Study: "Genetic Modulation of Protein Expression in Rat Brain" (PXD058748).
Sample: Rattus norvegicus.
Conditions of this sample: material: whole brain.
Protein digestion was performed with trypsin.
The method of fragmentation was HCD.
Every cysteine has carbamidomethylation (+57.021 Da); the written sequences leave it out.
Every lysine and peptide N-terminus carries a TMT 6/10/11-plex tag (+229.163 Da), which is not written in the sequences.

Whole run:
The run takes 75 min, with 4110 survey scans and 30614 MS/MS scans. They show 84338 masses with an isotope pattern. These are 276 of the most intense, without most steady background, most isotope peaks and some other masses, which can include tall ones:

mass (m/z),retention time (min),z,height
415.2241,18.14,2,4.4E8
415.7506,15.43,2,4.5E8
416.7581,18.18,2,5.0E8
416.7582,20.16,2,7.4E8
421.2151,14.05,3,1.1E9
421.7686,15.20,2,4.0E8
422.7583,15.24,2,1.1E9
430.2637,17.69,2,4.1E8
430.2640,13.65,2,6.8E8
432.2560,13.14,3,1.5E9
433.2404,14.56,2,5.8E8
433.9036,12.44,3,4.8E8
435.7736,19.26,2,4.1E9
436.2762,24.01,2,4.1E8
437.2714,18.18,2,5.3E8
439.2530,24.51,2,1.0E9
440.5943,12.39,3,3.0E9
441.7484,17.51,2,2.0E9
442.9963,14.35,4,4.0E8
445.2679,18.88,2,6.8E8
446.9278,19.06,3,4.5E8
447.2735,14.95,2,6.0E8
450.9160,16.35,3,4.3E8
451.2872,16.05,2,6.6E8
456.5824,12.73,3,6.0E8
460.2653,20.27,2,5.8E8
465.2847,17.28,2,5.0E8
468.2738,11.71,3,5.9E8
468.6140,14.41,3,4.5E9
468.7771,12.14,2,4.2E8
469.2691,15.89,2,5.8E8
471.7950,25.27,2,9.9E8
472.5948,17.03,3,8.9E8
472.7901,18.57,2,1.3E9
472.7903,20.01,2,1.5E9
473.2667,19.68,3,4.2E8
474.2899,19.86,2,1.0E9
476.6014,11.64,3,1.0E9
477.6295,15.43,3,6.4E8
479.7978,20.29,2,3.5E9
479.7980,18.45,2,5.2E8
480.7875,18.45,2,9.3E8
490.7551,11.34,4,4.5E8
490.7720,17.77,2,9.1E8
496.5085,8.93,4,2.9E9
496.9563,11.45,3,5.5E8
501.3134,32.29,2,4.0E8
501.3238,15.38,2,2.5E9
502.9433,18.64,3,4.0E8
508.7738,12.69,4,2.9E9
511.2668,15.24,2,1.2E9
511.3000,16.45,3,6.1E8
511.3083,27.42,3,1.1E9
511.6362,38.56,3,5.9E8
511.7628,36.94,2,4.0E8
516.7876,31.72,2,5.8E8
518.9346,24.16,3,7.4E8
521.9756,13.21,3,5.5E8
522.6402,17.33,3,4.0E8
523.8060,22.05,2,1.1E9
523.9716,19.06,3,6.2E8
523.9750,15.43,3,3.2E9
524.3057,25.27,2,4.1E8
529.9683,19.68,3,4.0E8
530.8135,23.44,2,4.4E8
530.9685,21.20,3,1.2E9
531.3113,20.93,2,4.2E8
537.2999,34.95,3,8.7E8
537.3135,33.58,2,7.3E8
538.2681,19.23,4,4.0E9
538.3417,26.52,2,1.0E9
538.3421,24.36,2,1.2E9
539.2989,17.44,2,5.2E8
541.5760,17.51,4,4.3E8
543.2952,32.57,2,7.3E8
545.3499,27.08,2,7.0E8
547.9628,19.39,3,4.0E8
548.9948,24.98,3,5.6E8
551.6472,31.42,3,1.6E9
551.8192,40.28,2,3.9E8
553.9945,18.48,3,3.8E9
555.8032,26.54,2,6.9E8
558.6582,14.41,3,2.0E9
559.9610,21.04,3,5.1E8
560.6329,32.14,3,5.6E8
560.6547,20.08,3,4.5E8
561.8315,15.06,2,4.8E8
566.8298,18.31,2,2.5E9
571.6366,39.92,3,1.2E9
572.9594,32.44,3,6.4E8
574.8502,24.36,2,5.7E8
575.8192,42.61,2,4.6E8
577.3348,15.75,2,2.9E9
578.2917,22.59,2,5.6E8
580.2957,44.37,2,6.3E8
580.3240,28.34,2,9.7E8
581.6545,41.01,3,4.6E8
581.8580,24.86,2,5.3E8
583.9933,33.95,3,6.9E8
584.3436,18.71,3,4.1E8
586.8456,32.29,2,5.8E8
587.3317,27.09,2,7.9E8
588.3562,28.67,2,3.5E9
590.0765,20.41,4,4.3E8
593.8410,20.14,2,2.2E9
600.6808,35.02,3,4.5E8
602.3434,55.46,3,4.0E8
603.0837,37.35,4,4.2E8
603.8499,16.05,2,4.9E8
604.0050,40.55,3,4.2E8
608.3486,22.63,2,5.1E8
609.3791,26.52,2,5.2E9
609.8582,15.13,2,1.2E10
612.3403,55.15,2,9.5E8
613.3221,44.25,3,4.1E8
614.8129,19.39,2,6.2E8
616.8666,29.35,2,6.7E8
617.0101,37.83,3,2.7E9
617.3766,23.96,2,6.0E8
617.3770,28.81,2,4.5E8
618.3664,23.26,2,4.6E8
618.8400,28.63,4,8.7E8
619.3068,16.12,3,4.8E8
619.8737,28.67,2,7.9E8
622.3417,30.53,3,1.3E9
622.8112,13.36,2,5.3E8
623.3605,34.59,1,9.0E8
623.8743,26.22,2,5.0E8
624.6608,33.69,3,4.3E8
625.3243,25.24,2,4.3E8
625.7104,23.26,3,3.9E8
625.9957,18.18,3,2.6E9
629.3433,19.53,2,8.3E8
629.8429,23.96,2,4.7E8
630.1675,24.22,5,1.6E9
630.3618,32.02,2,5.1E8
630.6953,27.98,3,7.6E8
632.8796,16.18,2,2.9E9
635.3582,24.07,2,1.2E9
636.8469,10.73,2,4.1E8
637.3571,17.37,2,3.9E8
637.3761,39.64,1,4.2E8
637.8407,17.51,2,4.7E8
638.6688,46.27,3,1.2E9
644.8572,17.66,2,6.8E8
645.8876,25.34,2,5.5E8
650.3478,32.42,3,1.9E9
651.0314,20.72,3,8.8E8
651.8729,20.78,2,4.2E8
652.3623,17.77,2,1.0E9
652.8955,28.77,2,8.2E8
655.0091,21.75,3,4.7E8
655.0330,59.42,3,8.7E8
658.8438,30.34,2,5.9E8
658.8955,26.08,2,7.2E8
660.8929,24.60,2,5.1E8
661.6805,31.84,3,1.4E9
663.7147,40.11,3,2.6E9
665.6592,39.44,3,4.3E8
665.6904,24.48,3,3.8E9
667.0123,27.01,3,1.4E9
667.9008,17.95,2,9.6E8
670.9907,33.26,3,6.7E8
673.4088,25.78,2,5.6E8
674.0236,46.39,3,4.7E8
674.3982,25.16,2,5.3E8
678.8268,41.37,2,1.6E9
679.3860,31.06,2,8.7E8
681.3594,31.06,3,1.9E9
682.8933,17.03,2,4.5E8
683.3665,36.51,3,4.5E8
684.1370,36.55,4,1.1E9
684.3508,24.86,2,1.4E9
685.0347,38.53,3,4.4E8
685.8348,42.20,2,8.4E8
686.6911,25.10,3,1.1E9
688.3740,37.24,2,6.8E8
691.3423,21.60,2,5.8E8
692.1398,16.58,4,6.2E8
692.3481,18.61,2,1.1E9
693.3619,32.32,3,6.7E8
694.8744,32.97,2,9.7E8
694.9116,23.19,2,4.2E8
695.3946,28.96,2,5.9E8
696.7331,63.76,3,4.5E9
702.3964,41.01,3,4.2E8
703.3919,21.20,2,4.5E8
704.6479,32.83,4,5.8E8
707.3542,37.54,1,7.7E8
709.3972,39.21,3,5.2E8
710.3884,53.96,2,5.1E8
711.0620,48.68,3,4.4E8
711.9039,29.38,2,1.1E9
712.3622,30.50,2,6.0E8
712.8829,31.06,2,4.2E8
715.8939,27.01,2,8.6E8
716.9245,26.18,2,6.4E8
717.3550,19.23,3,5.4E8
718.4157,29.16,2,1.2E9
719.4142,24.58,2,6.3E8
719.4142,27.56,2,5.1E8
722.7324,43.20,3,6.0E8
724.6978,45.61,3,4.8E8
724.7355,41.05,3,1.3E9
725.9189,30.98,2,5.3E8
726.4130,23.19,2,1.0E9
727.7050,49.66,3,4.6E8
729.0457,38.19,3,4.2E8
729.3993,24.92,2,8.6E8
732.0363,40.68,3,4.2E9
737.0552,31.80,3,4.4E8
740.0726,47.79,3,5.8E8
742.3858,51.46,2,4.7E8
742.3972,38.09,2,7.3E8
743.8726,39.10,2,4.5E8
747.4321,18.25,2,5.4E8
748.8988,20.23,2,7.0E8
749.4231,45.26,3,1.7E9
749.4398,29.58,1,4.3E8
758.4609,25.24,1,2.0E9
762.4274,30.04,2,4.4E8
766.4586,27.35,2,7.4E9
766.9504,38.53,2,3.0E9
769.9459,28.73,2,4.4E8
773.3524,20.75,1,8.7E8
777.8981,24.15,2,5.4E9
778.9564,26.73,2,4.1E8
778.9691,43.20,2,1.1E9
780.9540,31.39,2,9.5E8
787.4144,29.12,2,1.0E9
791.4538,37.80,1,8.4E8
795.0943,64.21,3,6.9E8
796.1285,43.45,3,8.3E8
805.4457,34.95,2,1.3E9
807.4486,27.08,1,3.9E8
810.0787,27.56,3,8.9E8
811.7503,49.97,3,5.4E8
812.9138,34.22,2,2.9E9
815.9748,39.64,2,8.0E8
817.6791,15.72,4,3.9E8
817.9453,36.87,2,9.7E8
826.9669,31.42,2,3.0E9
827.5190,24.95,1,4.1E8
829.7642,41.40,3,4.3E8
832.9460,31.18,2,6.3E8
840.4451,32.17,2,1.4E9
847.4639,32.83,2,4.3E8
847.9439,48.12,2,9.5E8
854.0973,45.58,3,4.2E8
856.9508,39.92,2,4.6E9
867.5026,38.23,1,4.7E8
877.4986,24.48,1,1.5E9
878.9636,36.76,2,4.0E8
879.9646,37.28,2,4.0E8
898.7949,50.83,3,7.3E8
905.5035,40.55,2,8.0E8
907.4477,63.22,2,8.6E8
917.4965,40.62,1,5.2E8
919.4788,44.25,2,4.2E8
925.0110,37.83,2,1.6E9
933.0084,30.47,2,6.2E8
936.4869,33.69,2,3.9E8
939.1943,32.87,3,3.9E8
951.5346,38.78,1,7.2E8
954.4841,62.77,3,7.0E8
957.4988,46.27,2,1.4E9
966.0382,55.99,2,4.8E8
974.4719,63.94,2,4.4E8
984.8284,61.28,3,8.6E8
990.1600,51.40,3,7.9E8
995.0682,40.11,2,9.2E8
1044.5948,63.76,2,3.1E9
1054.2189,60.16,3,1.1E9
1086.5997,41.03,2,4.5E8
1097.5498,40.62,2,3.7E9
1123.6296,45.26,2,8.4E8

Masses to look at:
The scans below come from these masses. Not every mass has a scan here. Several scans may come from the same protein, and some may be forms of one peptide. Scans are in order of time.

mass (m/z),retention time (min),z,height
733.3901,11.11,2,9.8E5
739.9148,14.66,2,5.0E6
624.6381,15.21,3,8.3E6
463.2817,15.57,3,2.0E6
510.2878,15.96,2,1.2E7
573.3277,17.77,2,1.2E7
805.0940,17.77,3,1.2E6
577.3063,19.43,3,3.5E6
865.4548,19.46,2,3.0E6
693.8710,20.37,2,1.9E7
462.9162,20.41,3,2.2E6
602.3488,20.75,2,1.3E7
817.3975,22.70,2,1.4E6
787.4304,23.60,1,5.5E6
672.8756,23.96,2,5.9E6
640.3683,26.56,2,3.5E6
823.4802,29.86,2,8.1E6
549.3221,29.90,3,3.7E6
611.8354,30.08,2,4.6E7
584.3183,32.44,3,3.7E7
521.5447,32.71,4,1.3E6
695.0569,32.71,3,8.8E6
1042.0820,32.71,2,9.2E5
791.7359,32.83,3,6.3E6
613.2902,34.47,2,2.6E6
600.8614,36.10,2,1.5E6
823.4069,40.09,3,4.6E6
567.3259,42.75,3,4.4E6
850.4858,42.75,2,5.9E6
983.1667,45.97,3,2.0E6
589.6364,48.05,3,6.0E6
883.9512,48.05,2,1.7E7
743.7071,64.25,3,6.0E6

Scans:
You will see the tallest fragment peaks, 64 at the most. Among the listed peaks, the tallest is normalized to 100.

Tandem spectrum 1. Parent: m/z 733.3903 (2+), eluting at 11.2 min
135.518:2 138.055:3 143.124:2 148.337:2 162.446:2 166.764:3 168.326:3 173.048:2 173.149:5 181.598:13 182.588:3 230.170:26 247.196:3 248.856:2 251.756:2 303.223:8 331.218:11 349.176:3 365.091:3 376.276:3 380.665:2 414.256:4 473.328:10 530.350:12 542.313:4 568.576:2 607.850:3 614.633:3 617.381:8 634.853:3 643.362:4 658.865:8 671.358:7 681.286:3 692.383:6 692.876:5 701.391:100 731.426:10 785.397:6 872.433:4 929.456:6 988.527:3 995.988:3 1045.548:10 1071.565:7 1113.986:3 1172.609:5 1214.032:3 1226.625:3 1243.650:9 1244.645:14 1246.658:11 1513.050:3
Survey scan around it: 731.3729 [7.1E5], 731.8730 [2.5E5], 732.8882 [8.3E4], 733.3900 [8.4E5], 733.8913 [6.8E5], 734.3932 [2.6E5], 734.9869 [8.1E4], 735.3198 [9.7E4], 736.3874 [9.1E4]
Match: TM[Oxidation]QENSGPK, firm
From: Complement C1s subcomponent (C1s, Q6P6T1)
What each peak is: 230.170 = whole tag; 303.223 = a1; 331.218 = b1; 376.276 = y1; 414.256 = b2-64; 473.328 = y2; 530.350 = y3; 542.313 = b3-64; 617.381 = y4; 671.358 = b4-64; 701.391 = precursor-64^2; 731.426 = y5; 785.397 = b5-64; 872.433 = b6-64; 929.456 = b7-64; 988.527 = y7; 1071.565 = y8-64

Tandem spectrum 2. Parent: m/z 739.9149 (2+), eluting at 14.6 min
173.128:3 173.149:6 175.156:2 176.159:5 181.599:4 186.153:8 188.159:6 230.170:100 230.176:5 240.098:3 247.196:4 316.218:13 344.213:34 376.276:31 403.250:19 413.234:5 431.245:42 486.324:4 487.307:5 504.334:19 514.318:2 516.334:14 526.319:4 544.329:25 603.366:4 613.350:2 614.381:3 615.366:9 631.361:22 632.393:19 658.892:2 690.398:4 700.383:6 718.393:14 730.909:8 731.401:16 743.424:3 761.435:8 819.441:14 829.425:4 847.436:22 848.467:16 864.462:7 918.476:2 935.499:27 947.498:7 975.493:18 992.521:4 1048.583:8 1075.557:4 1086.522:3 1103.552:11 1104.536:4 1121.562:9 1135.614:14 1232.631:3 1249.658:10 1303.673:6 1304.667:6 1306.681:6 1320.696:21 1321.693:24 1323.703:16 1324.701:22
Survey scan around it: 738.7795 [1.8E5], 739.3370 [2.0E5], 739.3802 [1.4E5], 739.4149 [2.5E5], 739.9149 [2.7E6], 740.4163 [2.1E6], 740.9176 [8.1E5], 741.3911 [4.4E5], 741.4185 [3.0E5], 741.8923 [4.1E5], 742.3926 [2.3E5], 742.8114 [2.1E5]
Match: NSLSSEQQK, firm
From: Lysophospholipid acyltransferase 5 (Lpcat3, Q5FVN0)
What each peak is: 230.170 = whole tag; 316.218 = a1; 344.213 = b1; 376.276 = y1; 403.250 = a2; 413.234 = b2-18; 431.245 = b2; 486.324 = y2-18; 487.307 = y2-17; 504.334 = y2; 516.334 = a3; 526.319 = b3-18; 544.329 = b3; 603.366 = a4; 613.350 = b4-18; 614.381 = y3-18; 615.366 = y3-17; 631.361 = b4; 632.393 = y3; 690.398 = a5; 700.383 = b5-18; 718.393 = b5; 730.909 = precursor-18^2; 731.401 = precursor-17^2; 743.424 = y4-18; 761.435 = y4; 819.441 = a6; 829.425 = b6-18; 847.436 = b6; 848.467 = y5; 918.476 = y6-17; 935.499 = y6; 947.498 = a7; 975.493 = b7; 1048.583 = y7; 1075.557 = a8; 1086.522 = b8-17; 1103.552 = b8; 1135.614 = y8

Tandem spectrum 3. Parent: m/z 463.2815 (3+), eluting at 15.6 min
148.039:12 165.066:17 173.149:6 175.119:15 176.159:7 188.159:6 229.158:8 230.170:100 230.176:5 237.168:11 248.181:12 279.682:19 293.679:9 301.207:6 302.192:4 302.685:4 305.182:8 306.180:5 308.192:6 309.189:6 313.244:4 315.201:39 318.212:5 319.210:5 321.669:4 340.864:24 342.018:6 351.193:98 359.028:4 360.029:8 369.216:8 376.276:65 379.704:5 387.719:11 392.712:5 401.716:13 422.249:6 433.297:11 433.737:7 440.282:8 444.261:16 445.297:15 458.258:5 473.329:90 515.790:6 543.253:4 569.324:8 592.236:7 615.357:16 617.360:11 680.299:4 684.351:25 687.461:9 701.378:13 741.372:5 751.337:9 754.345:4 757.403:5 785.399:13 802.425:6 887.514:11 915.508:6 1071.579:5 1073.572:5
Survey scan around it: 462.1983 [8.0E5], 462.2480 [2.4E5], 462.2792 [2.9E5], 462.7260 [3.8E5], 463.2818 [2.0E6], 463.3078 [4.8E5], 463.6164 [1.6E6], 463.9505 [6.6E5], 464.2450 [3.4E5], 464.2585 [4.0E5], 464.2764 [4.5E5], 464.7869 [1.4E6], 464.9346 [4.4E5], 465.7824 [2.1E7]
Match: AREDTLPK, firm
From: Nuclear receptor co-repressor 2 (Ncor2, A0A0G2JU91)
What each peak is: 229.158 = b2^2; 230.170 = whole tag; 237.168 = y2^2; 293.679 = b3^2; 301.207 = b1; 351.193 = b4^2; 376.276 = y1; 392.712 = b5-18^2; 401.716 = b5^2; 440.282 = b2-17; 458.258 = b6^2; 473.329 = y2; 569.324 = b3-17; 684.351 = b4-17; 687.461 = y4; 701.378 = b4; 785.399 = b5-17; 802.425 = b5; 887.514 = a6; 915.508 = b6

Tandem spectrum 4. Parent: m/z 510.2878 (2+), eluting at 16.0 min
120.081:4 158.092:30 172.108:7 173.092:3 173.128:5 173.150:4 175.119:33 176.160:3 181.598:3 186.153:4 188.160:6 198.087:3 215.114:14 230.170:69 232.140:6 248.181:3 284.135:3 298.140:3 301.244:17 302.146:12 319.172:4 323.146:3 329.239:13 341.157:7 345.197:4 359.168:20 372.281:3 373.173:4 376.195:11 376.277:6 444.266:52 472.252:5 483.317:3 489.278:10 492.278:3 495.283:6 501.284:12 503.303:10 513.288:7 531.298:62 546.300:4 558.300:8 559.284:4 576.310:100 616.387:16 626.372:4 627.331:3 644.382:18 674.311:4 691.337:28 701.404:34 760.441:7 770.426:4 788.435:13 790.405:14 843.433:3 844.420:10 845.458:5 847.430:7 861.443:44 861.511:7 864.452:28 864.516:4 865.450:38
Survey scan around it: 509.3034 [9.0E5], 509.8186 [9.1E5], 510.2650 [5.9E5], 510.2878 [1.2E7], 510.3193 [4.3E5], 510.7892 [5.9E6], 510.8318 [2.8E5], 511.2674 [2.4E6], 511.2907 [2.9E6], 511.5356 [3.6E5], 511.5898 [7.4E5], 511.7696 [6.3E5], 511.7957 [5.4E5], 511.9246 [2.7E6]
Match: VDSIGSGR, firm
From: Arf-GAP with GTPase, ANK repeat and PH domain-containing protein 3 (Agap3, A0A0G2K2D4)
What each peak is: 158.092 = y1-17; 175.119 = y1; 215.114 = y2-17; 230.170 = whole tag; 232.140 = y2; 301.244 = a1; 302.146 = y3-17; 319.172 = y3; 329.239 = b1; 359.168 = y4-17; 373.173 = int. DSIG; 376.195 = y4; 444.266 = b2; 472.252 = y5-17; 489.278 = y5; 501.284 = precursor-18^2; 503.303 = a3; 513.288 = b3-18; 531.298 = b3; 558.300 = y6-18; 559.284 = y6-17; 576.310 = y6; 616.387 = a4; 626.372 = b4-18; 644.382 = b4; 674.311 = y7-17; 691.337 = y7; 701.404 = b5; 760.441 = a6; 770.426 = b6-18; 788.435 = b6; 845.458 = b7

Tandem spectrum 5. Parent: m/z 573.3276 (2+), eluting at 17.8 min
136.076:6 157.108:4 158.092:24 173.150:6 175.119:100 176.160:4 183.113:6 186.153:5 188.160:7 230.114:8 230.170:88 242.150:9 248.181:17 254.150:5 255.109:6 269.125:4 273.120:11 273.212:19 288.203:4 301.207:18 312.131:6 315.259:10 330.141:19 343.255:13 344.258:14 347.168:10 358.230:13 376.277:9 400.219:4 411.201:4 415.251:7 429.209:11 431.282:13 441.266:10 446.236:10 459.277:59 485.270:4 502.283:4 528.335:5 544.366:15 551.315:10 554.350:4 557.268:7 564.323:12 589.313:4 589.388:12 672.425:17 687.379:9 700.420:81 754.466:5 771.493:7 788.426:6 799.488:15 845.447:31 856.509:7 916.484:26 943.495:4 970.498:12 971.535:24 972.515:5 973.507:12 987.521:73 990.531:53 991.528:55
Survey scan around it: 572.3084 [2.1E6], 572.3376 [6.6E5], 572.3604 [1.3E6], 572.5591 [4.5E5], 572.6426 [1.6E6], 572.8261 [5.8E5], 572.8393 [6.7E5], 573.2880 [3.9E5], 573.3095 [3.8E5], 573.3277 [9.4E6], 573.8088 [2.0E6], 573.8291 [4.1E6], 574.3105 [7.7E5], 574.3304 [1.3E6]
Match: AGTLQVGDR, firm
From: Scribble planar cell polarity protein (Scrib, A0ABK0LKA1)
What each peak is: 157.108 = y1-18; 158.092 = y1-17; 175.119 = y1; 230.170 = whole tag; 242.150 = int. LQ; 273.120 = y2-17; 273.212 = a1; 301.207 = b1; 330.141 = y3-17; 347.168 = y3; 358.230 = b2; 400.219 = int. GTLQ; 429.209 = y4-17; 431.282 = a3; 441.266 = b3-18; 446.236 = y4; 459.277 = b3; 554.350 = b4-18; 557.268 = y5-17; 564.323 = precursor-18^2; 672.425 = a5; 687.379 = y6; 700.420 = b5; 771.493 = a6; 788.426 = y7; 799.488 = b6; 845.447 = y8; 856.509 = b7; 971.535 = b8

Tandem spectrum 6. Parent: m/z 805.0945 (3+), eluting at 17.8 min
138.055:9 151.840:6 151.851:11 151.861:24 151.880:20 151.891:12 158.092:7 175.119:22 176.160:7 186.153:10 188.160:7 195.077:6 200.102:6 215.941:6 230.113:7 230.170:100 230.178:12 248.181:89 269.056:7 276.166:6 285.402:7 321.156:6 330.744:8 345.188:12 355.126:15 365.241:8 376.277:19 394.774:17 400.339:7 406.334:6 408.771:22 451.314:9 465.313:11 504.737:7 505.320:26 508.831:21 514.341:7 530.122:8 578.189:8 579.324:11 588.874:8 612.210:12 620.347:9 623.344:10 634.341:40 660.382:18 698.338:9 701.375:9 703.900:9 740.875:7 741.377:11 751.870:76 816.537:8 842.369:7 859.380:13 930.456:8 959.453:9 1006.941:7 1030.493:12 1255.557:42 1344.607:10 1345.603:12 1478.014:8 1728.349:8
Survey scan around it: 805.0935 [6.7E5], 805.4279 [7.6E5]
Match: KTQLSTSDSEGNSDEK, good
From: Lysosomal-trafficking regulator (Lyst, A0A8I6B436)
What each peak is: 230.170 = whole tag; 345.188 = y4-18^2; 376.277 = y1; 408.771 = b3^2; 465.313 = b4^2; 505.320 = y2; 508.831 = b5^2; 620.347 = y3; 660.382 = b8^2; 703.900 = b9^2; 816.537 = b3

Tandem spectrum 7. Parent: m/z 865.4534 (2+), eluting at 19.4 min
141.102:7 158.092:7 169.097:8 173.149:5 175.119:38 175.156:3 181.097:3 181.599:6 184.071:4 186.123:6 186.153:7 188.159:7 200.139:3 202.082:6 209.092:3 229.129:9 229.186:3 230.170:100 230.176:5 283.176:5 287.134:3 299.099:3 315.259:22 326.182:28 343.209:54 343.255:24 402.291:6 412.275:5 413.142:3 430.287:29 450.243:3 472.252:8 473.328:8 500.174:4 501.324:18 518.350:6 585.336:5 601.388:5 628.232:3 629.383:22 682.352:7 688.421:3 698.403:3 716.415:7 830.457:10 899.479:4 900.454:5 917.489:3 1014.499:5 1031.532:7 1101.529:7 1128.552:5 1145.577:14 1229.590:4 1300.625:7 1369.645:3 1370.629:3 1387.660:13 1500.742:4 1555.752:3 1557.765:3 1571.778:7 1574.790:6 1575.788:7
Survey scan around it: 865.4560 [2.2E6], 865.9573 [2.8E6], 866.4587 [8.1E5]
Match: LSAQSNSNNIEPAR, firm
From: E3 ubiquitin-protein ligase TRIP12 (Trip12, F1LP64)
What each peak is: 141.102 = int. PA-28; 158.092 = y1-17; 169.097 = int. PA; 175.119 = y1; 184.071 = int. SN-18; 202.082 = int. SN; 229.129 = y2-17; 230.170 = whole tag; 287.134 = int. SAQ; 315.259 = a1; 326.182 = y3-17; 343.209 = y3; 343.255 = b1; 402.291 = a2; 412.275 = b2-18; 430.287 = b2; 472.252 = y4; 473.328 = a3; 501.324 = b3; 585.336 = y5; 601.388 = a4; 629.383 = b4; 682.352 = y6-17; 688.421 = a5; 698.403 = b5-18; 716.415 = b5; 830.457 = b6; 899.479 = b7-18; 900.454 = y8; 917.489 = b7; 1014.499 = y9; 1031.532 = b8; 1101.529 = y10; 1128.552 = b9-17; 1145.577 = b9; 1229.590 = y11; 1300.625 = y12; 1369.645 = y13-18; 1370.629 = y13-17; 1387.660 = y13

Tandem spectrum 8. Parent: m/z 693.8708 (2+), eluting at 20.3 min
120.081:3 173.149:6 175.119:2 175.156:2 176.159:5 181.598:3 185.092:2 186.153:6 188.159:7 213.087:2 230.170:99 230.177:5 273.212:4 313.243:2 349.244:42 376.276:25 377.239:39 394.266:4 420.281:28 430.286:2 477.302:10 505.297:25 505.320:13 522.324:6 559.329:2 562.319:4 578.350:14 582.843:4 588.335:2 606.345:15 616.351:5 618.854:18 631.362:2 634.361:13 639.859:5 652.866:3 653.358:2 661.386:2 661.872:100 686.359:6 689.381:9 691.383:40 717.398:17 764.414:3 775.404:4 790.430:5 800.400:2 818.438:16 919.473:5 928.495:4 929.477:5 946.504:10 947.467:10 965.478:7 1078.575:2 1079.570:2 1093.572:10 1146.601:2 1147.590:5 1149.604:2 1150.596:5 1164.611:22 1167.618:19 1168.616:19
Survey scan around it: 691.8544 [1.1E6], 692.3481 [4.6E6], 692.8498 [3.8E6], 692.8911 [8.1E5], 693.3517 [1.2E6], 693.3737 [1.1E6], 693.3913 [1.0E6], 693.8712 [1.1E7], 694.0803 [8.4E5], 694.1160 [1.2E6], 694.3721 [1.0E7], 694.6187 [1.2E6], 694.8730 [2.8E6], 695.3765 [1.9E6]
Match: FQTM[Oxidation]EEK, firm
From: Large ribosomal subunit protein uL3 (Rpl3, P21531)
What each peak is: 120.081 = immonium F; 230.170 = whole tag; 349.244 = a1; 376.276 = y1; 377.239 = b1; 477.302 = a2; 505.297 = b2; 505.320 = y2; 578.350 = a3; 588.335 = b3-18; 606.345 = b3; 616.351 = y3-18; 634.361 = y3; 661.872 = precursor-64^2; 689.381 = b4-64; 717.398 = y4-64; 946.504 = y6-64; 947.467 = b6-64

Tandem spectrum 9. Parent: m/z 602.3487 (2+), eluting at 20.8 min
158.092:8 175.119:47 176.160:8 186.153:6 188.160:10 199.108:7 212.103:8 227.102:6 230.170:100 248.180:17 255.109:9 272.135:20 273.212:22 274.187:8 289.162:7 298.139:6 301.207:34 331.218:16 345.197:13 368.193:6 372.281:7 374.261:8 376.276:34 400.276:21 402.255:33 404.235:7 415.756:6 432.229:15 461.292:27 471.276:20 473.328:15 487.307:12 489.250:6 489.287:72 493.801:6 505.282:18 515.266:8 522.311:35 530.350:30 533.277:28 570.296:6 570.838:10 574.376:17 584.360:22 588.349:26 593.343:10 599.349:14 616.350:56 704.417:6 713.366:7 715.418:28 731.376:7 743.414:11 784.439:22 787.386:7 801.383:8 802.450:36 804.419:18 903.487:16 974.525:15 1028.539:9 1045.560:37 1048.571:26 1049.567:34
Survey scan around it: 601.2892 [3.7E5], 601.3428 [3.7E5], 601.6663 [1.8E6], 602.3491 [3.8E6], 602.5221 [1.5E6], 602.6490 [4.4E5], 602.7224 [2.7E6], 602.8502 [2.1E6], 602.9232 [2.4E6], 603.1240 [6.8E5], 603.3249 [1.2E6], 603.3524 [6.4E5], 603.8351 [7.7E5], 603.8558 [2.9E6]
Match: AVSEVSINR, firm
From: Disks large-associated protein 1 (Dlgap1, P97836)
What each peak is: 158.092 = y1-17; 175.119 = y1; 230.170 = whole tag; 272.135 = y2-17; 273.212 = a1; 289.162 = y2; 301.207 = b1; 372.281 = a2; 400.276 = b2; 487.307 = b3; 588.349 = y5; 593.343 = precursor-18^2; 616.350 = b4; 715.418 = b5; 784.439 = b6-18; 802.450 = b6; 804.419 = y7; 903.487 = y8

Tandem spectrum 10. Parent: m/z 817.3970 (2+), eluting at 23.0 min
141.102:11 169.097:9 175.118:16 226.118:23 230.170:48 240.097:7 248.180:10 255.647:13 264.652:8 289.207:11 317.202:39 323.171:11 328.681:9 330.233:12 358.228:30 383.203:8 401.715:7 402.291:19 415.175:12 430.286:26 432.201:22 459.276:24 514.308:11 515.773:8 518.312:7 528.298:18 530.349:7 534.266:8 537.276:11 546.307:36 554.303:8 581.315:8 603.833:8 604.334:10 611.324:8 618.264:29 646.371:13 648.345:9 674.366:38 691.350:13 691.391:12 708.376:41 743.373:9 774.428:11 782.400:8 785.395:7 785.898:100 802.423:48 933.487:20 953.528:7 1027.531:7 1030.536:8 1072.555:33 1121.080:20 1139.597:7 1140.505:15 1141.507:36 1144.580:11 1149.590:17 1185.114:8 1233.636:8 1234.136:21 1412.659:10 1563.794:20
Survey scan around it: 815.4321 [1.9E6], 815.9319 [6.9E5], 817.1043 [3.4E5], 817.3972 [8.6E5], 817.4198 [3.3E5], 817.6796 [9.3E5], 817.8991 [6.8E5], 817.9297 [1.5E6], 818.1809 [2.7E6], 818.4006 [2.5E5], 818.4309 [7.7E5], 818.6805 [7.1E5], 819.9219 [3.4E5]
Match: SIPM[Oxidation]QVDGEPCR, firm
From: Diacylglycerol kinase iota (Dgki, F1MAB7)
What each peak is: 175.118 = y1; 230.170 = whole tag; 289.207 = a1; 317.202 = b1; 402.291 = a2; 415.175 = y3-17; 430.286 = b2; 432.201 = y3; 618.264 = y5; 674.366 = b4; 785.395 = precursor-64^2; 802.423 = b5; 1140.505 = y10-64

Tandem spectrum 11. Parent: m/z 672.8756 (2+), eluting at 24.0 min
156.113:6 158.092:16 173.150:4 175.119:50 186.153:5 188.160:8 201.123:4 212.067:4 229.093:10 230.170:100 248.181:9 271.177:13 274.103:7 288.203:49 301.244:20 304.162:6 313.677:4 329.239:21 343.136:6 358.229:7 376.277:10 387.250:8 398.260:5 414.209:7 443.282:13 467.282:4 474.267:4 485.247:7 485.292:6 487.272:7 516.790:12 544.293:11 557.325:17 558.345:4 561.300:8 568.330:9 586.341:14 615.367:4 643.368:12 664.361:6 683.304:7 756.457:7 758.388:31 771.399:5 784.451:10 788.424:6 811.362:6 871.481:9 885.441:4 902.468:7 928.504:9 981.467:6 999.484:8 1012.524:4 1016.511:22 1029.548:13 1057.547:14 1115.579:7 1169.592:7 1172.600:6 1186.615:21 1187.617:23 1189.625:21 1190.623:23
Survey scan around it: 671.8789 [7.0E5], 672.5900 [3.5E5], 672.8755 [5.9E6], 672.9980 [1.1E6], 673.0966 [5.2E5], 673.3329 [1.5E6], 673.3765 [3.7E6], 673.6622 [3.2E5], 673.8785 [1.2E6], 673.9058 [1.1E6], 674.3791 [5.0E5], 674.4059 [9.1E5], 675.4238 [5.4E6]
Match: VNNNLSGELR, firm
From: ARF GTPase-activating protein GIT2 (Git2, Q66H91)
What each peak is: 158.092 = y1-17; 175.119 = y1; 230.170 = whole tag; 271.177 = y2-17; 274.103 = int. SGE; 288.203 = y2; 301.244 = a1; 329.239 = b1; 343.136 = int. NNN; 443.282 = b2; 474.267 = y4; 557.325 = b3; 561.300 = y5; 664.361 = precursor-17^2; 756.457 = a5; 771.399 = y7-17; 784.451 = b5; 788.424 = y7; 871.481 = b6; 885.441 = y8-17; 902.468 = y8; 928.504 = b7; 999.484 = y9-17; 1016.511 = y9; 1029.548 = a8; 1057.547 = b8

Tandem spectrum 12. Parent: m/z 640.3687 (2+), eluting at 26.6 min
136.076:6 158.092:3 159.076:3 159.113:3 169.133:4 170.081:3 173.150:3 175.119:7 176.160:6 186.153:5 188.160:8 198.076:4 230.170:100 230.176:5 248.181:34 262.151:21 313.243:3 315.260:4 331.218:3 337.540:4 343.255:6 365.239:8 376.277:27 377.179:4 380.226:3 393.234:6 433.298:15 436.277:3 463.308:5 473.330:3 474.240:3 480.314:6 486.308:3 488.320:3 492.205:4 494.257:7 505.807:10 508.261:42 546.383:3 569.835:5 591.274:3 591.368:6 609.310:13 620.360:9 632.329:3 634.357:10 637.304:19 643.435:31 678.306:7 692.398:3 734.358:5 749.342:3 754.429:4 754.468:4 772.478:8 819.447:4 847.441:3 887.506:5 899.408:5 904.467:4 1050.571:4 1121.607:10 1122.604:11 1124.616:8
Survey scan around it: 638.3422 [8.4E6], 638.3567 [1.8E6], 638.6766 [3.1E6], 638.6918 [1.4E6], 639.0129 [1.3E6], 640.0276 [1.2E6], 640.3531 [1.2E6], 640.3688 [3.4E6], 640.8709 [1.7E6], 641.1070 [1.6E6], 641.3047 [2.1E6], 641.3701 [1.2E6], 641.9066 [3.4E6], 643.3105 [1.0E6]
Match: YDEPLGK, firm
From: Tubulin-folding cofactor B (Tbcb, Q1RP74)
What each peak is: 136.076 = immonium Y; 230.170 = whole tag; 365.239 = a1; 376.277 = y1; 393.234 = b1; 433.298 = y2; 508.261 = b2; 546.383 = y3; 609.310 = a3; 637.304 = b3; 643.435 = y4; 734.358 = b4; 754.468 = y5-18; 772.478 = y5; 819.447 = a5; 847.441 = b5; 887.506 = y6; 904.467 = b6

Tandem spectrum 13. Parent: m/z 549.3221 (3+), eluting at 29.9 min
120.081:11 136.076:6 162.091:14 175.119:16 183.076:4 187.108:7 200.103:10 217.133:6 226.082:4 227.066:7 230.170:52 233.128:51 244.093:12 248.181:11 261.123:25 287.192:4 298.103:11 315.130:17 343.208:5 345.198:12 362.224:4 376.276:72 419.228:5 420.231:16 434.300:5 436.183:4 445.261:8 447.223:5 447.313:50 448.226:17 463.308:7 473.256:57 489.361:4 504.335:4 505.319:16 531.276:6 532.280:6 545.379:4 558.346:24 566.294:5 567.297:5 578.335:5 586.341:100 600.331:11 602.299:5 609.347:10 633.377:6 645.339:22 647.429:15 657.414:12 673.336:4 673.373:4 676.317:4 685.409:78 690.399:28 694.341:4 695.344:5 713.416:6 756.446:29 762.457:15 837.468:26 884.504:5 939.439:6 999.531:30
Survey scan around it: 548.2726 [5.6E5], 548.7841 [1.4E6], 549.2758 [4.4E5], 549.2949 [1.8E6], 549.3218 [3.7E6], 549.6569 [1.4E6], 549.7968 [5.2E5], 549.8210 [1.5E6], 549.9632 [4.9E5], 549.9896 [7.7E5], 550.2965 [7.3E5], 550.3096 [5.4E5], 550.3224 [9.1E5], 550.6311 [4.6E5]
Match: DQLVAQDVTAK, firm
From: Ccdc186 (Ccdc186, A0ABZ3NNW6)
What each peak is: 200.103 = int. AQ; 230.170 = whole tag; 244.093 = int. QD; 315.130 = int. AQD; 345.198 = b1; 376.276 = y1; 445.261 = a2; 447.313 = y2; 473.256 = b2; 558.346 = a3; 586.341 = b3; 647.429 = y4; 657.414 = a4; 685.409 = b4; 756.446 = b5; 762.457 = y5; 884.504 = b6; 999.531 = b7

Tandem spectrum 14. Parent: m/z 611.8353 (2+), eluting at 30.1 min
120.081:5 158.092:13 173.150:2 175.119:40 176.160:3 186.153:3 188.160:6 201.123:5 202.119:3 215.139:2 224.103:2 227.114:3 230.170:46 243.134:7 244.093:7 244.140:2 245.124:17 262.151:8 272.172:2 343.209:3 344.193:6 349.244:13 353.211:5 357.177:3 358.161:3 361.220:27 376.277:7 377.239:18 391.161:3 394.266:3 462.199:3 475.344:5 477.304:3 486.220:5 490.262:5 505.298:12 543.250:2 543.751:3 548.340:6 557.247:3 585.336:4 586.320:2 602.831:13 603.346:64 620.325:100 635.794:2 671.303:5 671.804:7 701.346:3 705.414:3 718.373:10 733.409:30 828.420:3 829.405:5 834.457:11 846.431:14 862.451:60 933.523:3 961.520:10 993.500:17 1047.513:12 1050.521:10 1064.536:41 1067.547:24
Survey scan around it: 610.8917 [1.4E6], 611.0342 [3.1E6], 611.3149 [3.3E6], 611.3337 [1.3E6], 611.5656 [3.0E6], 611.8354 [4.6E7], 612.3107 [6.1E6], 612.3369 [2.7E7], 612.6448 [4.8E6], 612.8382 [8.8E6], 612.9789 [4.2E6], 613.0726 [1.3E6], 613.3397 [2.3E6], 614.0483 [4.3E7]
Match: FQDIEVSR, firm
From: Leucine-rich repeat LGI family, member 2 (Lgi2, B5DF14)
What each peak is: 120.081 = immonium F; 158.092 = y1-17; 175.119 = y1; 215.139 = int. IE-28; 230.170 = whole tag; 243.134 = int. IE; 244.093 = int. QD; 244.140 = y2-18; 245.124 = y2-17; 262.151 = y2; 343.209 = y3-18; 344.193 = y3-17; 349.244 = a1; 357.177 = int. QDI; 358.161 = int. DIE; 361.220 = y3; 377.239 = b1; 477.304 = a2; 486.220 = int. QDIE; 490.262 = y4; 505.298 = b2; 585.336 = y5-18; 586.320 = y5-17; 602.831 = precursor-18^2; 603.346 = y5; 620.325 = b3; 701.346 = y6-17; 705.414 = a4; 718.373 = y6; 733.409 = b4; 828.420 = y7-18; 829.405 = y7-17; 834.457 = a5; 846.431 = y7; 862.451 = b5; 933.523 = a6; 961.520 = b6

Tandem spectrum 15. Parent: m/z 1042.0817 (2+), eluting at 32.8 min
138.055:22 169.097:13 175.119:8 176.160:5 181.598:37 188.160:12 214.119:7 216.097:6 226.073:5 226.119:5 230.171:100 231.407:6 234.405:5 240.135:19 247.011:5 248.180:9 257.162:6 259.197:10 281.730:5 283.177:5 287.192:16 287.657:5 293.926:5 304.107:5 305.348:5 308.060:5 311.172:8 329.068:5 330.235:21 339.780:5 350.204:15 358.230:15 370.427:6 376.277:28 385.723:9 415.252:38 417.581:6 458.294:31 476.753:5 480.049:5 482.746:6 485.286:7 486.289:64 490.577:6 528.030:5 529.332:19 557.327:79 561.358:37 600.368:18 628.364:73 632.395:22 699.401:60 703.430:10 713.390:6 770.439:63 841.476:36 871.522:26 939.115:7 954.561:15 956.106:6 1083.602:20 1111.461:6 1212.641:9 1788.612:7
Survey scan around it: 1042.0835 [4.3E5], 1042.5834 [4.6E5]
Match: GAGAAAAAALEEPAAAGQK, firm
From: Diacylglycerol kinase iota (Dgki, F1MAB7)
What each peak is: 169.097 = int. PA; 214.119 = int. AAA; 230.171 = whole tag; 240.135 = int. PAA; 259.197 = a1; 287.192 = b1; 311.172 = int. PAAA; 330.235 = a2; 358.230 = b2; 376.277 = y1; 415.252 = b3; 458.294 = a4; 486.289 = b4; 529.332 = a5; 557.327 = b5; 561.358 = y3; 600.368 = a6; 628.364 = b6; 632.395 = y4; 699.401 = b7; 703.430 = y5; 770.439 = b8; 841.476 = b9; 871.522 = y7; 954.561 = b10; 1083.602 = b11; 1212.641 = b12

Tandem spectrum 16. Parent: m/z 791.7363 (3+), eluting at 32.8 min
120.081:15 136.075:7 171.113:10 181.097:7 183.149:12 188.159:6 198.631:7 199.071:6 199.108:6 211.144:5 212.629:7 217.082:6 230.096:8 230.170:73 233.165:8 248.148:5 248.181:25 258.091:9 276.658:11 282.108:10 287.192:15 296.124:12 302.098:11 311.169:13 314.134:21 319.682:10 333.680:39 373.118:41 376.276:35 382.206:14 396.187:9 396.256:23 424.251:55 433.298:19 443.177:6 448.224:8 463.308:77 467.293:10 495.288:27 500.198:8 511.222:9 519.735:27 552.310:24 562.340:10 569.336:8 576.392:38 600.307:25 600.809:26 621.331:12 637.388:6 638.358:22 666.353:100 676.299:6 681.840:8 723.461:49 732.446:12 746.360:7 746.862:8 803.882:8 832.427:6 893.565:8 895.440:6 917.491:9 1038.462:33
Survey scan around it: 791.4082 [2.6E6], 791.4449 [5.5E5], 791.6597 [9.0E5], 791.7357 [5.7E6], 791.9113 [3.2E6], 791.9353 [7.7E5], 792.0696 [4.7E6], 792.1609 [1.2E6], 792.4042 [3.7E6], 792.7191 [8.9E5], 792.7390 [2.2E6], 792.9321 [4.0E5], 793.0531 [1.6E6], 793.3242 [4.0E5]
Match: GHAGNPCDPTDEGIFISK, firm
From: Scribble planar cell polarity protein (Scrib, A0ABK0LKA1)
What each peak is: 120.081 = immonium F; 171.113 = int. GI; 181.097 = int. PT-18; 199.071 = int. TD-18; 199.108 = int. PT; 212.629 = b2^2; 217.082 = int. TD; 230.096 = int. PC-28; 230.170 = whole tag; 248.148 = b3^2; 258.091 = int. PC; 276.658 = b4^2; 287.192 = b1; 296.124 = int. DPT-18; 302.098 = int. DEG; 314.134 = int. DPT; 333.680 = b5^2; 373.118 = int. PCD; 376.276 = y1; 382.206 = b6^2; 396.256 = a2; 424.251 = b2; 443.177 = int. PTDE; 463.308 = y2; 467.293 = a3; 495.288 = b3; 500.198 = int. PTDEG; 511.222 = b8-17^2; 519.735 = b8^2; 552.310 = b4; 576.392 = y3; 638.358 = a5; 666.353 = b5; 676.299 = b11^2; 723.461 = y4; 893.565 = y6; 1038.462 = b8

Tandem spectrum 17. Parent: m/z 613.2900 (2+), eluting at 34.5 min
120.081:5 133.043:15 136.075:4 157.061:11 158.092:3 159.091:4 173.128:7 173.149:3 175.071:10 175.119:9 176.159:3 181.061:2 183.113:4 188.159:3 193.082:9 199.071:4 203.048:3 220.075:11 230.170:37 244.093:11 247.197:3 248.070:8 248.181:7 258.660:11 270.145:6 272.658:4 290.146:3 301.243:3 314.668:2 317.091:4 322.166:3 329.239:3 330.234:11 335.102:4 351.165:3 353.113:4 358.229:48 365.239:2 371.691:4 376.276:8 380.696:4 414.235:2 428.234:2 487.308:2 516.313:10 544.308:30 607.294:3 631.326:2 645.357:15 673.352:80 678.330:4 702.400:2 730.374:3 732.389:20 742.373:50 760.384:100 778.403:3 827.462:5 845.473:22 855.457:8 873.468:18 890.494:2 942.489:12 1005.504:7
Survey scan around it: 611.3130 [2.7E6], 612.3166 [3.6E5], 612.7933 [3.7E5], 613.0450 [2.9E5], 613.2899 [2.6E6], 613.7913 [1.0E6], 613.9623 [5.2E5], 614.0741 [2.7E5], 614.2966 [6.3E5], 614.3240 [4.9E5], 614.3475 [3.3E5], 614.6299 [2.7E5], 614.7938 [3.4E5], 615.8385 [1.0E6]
Match: QWESLCSS, firm
From: Zc3hc1 protein (Zc3hc1, B2RYM6)
What each peak is: 133.043 = immonium C(cam); 159.091 = immonium W; 175.071 = y2-18; 193.082 = y2; 220.075 = int. CS-28; 230.170 = whole tag; 248.070 = int. CS; 330.234 = a1; 335.102 = y3-18; 353.113 = y3; 358.229 = b1; 516.313 = a2; 544.308 = b2; 645.357 = a3; 673.352 = b3; 732.389 = a4; 742.373 = b4-18; 760.384 = b4; 845.473 = a5; 855.457 = b5-18; 873.468 = b5

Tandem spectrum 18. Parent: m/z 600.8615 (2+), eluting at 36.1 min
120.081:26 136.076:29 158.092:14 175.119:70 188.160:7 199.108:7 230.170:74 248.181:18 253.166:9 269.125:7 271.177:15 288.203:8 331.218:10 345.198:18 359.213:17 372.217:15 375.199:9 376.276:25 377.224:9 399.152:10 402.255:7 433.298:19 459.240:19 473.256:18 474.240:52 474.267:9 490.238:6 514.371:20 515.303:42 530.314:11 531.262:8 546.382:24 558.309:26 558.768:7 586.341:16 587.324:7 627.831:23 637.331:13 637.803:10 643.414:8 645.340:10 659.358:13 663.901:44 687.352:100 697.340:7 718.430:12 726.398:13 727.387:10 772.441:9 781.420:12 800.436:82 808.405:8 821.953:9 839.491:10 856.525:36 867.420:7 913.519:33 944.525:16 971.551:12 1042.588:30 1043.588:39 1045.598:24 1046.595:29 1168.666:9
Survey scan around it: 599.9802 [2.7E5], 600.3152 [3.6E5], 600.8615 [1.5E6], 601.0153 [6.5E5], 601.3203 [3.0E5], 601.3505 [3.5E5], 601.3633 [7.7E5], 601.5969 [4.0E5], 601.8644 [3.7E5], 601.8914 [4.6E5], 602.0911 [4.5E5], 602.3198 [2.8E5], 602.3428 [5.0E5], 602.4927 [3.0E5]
Match: DNVELILR, firm
From: ARF GTPase-activating protein GIT2 (Git2, Q66H91)
What each peak is: 158.092 = y1-17; 175.119 = y1; 230.170 = whole tag; 271.177 = y2-17; 288.203 = y2; 345.198 = b1; 459.240 = b2; 514.371 = y4; 530.314 = a3; 558.309 = b3; 643.414 = y5; 659.358 = a4; 687.352 = b4; 772.441 = a5; 800.436 = b5; 856.525 = y7; 913.519 = b6

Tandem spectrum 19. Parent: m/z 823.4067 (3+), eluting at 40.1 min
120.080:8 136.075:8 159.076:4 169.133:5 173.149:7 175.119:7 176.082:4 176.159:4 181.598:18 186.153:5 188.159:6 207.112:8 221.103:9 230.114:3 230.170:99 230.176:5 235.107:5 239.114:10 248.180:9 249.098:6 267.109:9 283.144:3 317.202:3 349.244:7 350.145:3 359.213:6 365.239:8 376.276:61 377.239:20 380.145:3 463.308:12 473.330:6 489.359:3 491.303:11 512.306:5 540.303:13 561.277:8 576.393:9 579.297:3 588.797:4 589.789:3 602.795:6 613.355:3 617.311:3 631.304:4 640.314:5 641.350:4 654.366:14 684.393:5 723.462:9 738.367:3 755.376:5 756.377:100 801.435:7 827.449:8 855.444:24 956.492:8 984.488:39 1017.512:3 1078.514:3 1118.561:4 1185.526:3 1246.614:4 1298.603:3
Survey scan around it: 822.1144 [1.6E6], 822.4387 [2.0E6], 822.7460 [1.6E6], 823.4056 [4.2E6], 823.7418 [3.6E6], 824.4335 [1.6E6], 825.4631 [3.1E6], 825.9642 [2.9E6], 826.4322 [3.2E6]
Match: FYTDVEHTGATSEFYDK, firm
From: Ubiquitin conjugation factor E4 (Ube4b, A0A8I6GAW9)
What each peak is: 120.080 = immonium F; 136.075 = immonium Y; 159.076 = int. TG; 221.103 = int. HT-18; 230.114 = int. TGA; 230.170 = whole tag; 239.114 = int. HT; 249.098 = int. EH-18; 267.109 = int. EH; 349.244 = a1; 376.276 = y1; 377.239 = b1; 380.145 = int. YTD; 491.303 = y2; 512.306 = a2; 540.303 = b2; 561.277 = b7^2; 602.795 = b8-18^2; 613.355 = a3; 631.304 = b9-18^2; 640.314 = b9^2; 641.350 = b3; 654.366 = y3; 738.367 = b4-18; 756.377 = b4; 801.435 = y4; 827.449 = a5; 855.444 = b5; 956.492 = a6; 984.488 = b6; 1017.512 = y6; 1118.561 = y7; 1246.614 = y9

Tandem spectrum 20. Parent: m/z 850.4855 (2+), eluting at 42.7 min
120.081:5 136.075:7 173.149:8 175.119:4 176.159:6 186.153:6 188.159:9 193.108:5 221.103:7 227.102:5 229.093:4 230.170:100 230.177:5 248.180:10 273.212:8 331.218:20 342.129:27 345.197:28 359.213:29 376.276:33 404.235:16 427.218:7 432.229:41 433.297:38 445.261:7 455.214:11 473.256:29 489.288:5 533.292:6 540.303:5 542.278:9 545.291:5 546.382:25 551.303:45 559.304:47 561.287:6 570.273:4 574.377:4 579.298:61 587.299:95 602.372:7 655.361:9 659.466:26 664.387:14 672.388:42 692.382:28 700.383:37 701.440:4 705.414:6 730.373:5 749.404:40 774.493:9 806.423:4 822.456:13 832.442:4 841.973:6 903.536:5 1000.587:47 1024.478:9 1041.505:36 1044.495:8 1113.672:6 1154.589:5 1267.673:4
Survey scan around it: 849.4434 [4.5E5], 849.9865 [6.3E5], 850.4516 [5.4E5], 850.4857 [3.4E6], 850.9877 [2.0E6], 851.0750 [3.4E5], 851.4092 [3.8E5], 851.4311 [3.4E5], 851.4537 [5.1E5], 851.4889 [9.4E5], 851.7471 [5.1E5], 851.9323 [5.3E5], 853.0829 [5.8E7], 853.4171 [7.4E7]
Match: ENNLPEDILGK, firm
From: Disks large-associated protein 1 (Dlgap1, P97836)
What each peak is: 227.102 = int. PE; 229.093 = int. NN; 230.170 = whole tag; 331.218 = a1; 342.129 = int. PED; 359.213 = b1; 376.276 = y1; 433.297 = y2; 445.261 = a2; 455.214 = int. LPED; 473.256 = b2; 546.382 = y3; 559.304 = a3; 570.273 = b3-17; 587.299 = b3; 659.466 = y4; 672.388 = a4; 700.383 = b4; 774.493 = y5; 841.973 = precursor-17^2; 903.536 = y6; 1000.587 = y7; 1024.478 = b7-17; 1041.505 = b7; 1113.672 = y8; 1154.589 = b8; 1267.673 = b9

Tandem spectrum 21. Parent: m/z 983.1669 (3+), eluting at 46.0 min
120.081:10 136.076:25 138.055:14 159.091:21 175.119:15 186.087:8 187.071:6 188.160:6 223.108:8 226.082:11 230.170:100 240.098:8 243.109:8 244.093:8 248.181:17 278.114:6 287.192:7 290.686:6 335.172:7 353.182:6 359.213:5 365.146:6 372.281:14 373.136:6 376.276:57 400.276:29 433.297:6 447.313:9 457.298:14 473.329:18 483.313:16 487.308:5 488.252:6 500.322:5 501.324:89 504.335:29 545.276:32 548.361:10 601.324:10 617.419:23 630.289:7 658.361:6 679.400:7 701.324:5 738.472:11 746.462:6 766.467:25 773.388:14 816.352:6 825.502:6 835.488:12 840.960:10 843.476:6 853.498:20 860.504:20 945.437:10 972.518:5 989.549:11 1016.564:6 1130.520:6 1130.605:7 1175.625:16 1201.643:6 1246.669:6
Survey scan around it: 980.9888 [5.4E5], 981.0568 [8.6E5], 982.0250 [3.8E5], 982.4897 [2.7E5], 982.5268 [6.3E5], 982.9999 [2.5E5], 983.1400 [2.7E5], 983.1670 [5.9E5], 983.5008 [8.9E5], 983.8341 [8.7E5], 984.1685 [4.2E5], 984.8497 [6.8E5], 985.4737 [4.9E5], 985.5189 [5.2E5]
Match: GLTPPASYNADGEQAAWENELQK, firm
From: ELKS/RAB6-interacting/CAST family member 1 (Erc1, A0A8I6GKZ4)
What each peak is: 136.076 = immonium Y; 159.091 = immonium W; 186.087 = int. NA; 187.071 = int. AD; 226.082 = int. EN-18; 230.170 = whole tag; 244.093 = int. EN; 278.114 = int. YN; 287.192 = b1; 353.182 = int. PPAS; 365.146 = int. SYN; 372.281 = a2; 373.136 = int. ENE; 376.276 = y1; 400.276 = b2; 473.329 = a3; 483.313 = b3-18; 487.308 = y2-17; 501.324 = b3; 504.335 = y2; 617.419 = y3; 630.289 = int. PPASYN; 738.472 = a6; 746.462 = y4; 766.467 = b6; 825.502 = a7; 835.488 = b7-18; 843.476 = y5-17; 853.498 = b7; 860.504 = y5; 972.518 = y6-17; 989.549 = y6; 1016.564 = b8; 1130.605 = b9; 1175.625 = y7; 1201.643 = b10; 1246.669 = y8

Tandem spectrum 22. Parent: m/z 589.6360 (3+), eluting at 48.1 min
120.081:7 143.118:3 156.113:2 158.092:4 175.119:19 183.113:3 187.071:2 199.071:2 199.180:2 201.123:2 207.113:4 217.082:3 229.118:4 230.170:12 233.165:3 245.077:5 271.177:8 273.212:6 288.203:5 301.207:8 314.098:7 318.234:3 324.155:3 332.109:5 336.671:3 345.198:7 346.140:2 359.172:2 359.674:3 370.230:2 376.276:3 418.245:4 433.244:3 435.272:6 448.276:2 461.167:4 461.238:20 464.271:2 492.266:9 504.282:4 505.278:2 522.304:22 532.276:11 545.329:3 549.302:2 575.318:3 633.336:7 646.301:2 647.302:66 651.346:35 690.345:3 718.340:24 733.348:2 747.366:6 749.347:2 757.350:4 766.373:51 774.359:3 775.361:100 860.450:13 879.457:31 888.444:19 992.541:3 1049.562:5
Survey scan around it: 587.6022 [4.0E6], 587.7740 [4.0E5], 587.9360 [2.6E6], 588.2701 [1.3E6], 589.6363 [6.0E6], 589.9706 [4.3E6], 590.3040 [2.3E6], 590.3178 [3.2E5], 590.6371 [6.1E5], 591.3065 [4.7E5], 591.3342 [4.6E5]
Match: ACADAGLLDESFLR, firm
From: Ubiquitin conjugation factor E4 (Ube4b, A0A8I6GAW9)
What each peak is: 120.081 = immonium F; 158.092 = y1-17; 175.119 = y1; 187.071 = int. AD; 199.071 = int. ES-18; 201.123 = int. LD-28; 217.082 = int. ES; 229.118 = int. LD; 230.170 = whole tag; 245.077 = int. DE; 271.177 = y2-17; 273.212 = a1; 288.203 = y2; 301.207 = b1; 314.098 = int. DES-18; 332.109 = int. DES; 418.245 = y3-17; 433.244 = a2; 435.272 = y3; 461.238 = b2; 504.282 = a3; 505.278 = y4-17; 522.304 = y4; 532.276 = b3; 633.336 = y5-18; 647.302 = b4; 651.346 = y5; 690.345 = a5; 718.340 = b5; 747.366 = a6; 749.347 = y6-17; 757.350 = b6-18; 766.373 = y6; 775.361 = b6; 860.450 = a7; 879.457 = y7; 888.444 = b7; 992.541 = y8; 1049.562 = y9

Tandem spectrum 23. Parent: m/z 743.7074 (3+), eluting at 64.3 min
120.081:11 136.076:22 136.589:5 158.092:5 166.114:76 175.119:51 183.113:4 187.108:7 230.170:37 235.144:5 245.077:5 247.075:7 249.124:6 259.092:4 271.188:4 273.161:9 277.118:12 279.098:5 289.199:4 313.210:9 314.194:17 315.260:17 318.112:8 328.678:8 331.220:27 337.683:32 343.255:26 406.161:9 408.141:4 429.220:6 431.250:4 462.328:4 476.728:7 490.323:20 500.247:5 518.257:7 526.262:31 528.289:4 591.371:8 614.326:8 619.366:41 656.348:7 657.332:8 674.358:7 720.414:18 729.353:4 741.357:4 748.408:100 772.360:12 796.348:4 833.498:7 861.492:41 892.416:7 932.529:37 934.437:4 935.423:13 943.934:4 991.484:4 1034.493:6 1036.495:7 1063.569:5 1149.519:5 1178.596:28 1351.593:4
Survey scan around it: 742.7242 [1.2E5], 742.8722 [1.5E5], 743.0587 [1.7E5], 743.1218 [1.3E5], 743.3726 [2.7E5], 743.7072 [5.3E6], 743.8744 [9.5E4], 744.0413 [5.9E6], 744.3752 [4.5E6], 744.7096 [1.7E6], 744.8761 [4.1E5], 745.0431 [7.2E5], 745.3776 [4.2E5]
Match: LFEELAMDVYDEVDRR, firm
From: ARF GTPase-activating protein GIT2 (Git2, Q66H91) (or a close relative)
What each peak is: 120.081 = immonium F; 136.076 = immonium Y; 158.092 = y1-17; 166.114 = y2^2; 175.119 = y1; 230.170 = whole tag; 245.077 = int. DE; 247.075 = int. MD; 249.124 = int. FE-28; 259.092 = int. EE; 273.161 = y4^2; 277.118 = int. FE; 279.098 = int. YD; 313.210 = y2-18; 314.194 = y2-17; 315.260 = a1; 318.112 = int. AMD; 328.678 = y5-18^2; 331.220 = y2; 337.683 = y5^2; 343.255 = b1; 406.161 = int. FEE; 408.141 = int. YDE; 429.220 = y3-17; 462.328 = a2; 476.728 = y7^2; 490.323 = b2; 500.247 = int. EVDR; 526.262 = y8^2; 528.289 = y4-17; 591.371 = a3; 619.366 = b3; 656.348 = y5-18; 657.332 = y5-17; 674.358 = y5; 720.414 = a4; 741.357 = y12^2; 748.408 = b4; 772.360 = y6-17; 833.498 = a5; 861.492 = b5; 932.529 = b6; 934.437 = y7-18; 935.423 = y7-17; 943.934 = y15^2; 1034.493 = y8-17; 1063.569 = b7; 1149.519 = y9-17; 1178.596 = b8; 1351.593 = y11-17

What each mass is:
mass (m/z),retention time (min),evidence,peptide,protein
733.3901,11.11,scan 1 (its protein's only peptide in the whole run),TM[Oxidation]QENSGPK,C1s (rests on one peptide)
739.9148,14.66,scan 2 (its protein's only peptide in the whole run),NSLSSEQQK,Lpcat3 (rests on one peptide)
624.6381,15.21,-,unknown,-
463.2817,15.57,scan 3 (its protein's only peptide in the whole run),AREDTLPK,Ncor2 (rests on one peptide)
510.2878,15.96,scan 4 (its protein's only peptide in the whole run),VDSIGSGR,Agap3 (rests on one peptide)
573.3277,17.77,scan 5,AGTLQVGDR,Scrib
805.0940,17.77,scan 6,KTQLSTSDSEGNSDEK,Lyst
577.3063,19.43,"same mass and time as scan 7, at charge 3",LSAQSNSNNIEPAR,Trip12
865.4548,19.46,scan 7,LSAQSNSNNIEPAR,Trip12
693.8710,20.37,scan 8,FQTM[Oxidation]EEK,Rpl3
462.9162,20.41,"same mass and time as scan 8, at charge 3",FQTM[Oxidation]EEK,Rpl3
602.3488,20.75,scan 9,AVSEVSINR,Dlgap1
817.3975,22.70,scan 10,SIPM[Oxidation]QVDGEPCR,Dgki
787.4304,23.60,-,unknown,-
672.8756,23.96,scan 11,VNNNLSGELR,Git2
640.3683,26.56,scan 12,YDEPLGK,Tbcb
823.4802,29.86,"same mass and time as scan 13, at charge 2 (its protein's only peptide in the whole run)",DQLVAQDVTAK,Ccdc186 (rests on one peptide)
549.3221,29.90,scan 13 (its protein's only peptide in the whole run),DQLVAQDVTAK,Ccdc186 (rests on one peptide)
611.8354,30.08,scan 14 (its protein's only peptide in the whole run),FQDIEVSR,Lgi2 (rests on one peptide)
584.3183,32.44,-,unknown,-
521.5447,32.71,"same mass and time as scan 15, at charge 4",GAGAAAAAALEEPAAAGQK,Dgki
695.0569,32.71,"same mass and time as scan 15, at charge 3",GAGAAAAAALEEPAAAGQK,Dgki
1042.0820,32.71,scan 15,GAGAAAAAALEEPAAAGQK,Dgki
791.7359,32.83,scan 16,GHAGNPCDPTDEGIFISK,Scrib
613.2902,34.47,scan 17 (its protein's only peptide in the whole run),QWESLCSS,Zc3hc1 (rests on one peptide)
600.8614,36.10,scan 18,DNVELILR,Git2
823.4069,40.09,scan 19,FYTDVEHTGATSEFYDK,Ube4b
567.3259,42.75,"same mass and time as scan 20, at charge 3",ENNLPEDILGK,Dlgap1
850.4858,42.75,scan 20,ENNLPEDILGK,Dlgap1
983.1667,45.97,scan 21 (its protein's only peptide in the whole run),GLTPPASYNADGEQAAWENELQK,Erc1 (rests on one peptide)
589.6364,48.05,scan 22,ACADAGLLDESFLR,Ube4b
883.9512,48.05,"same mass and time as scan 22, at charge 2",ACADAGLLDESFLR,Ube4b
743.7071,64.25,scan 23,LFEELAMDVYDEVDRR,Git2 (or a close relative)

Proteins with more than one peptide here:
- Scans 5 and 16: 2 peptides of Scribble planar cell polarity protein (Scrib, A0ABK0LKA1). These scans cover residues 890-898 and 1105-1122 of its 1663 residues.
- Scans 9 and 20: 2 peptides of Disks large-associated protein 1 (Dlgap1, P97836). These scans cover residues 416-424 and 835-845 of its 992 residues.
- Scans 10 and 15: 2 peptides of Diacylglycerol kinase iota (Dgki, F1MAB7). These scans cover residues 89-107 and 669-680 of its 1050 residues.
- Scans 11, 18 and 23: 3 peptides of ARF GTPase-activating protein GIT2 (Git2, Q66H91). These scans cover residues 277-292, 367-374 and 450-459 of its 759 residues. 1 of the peptides could also come from a close relative.
- Scans 19 and 22: 2 peptides of Ubiquitin conjugation factor E4 (Ube4b, A0A8I6GAW9). These scans cover residues 914-927 and 1059-1075 of its 1388 residues.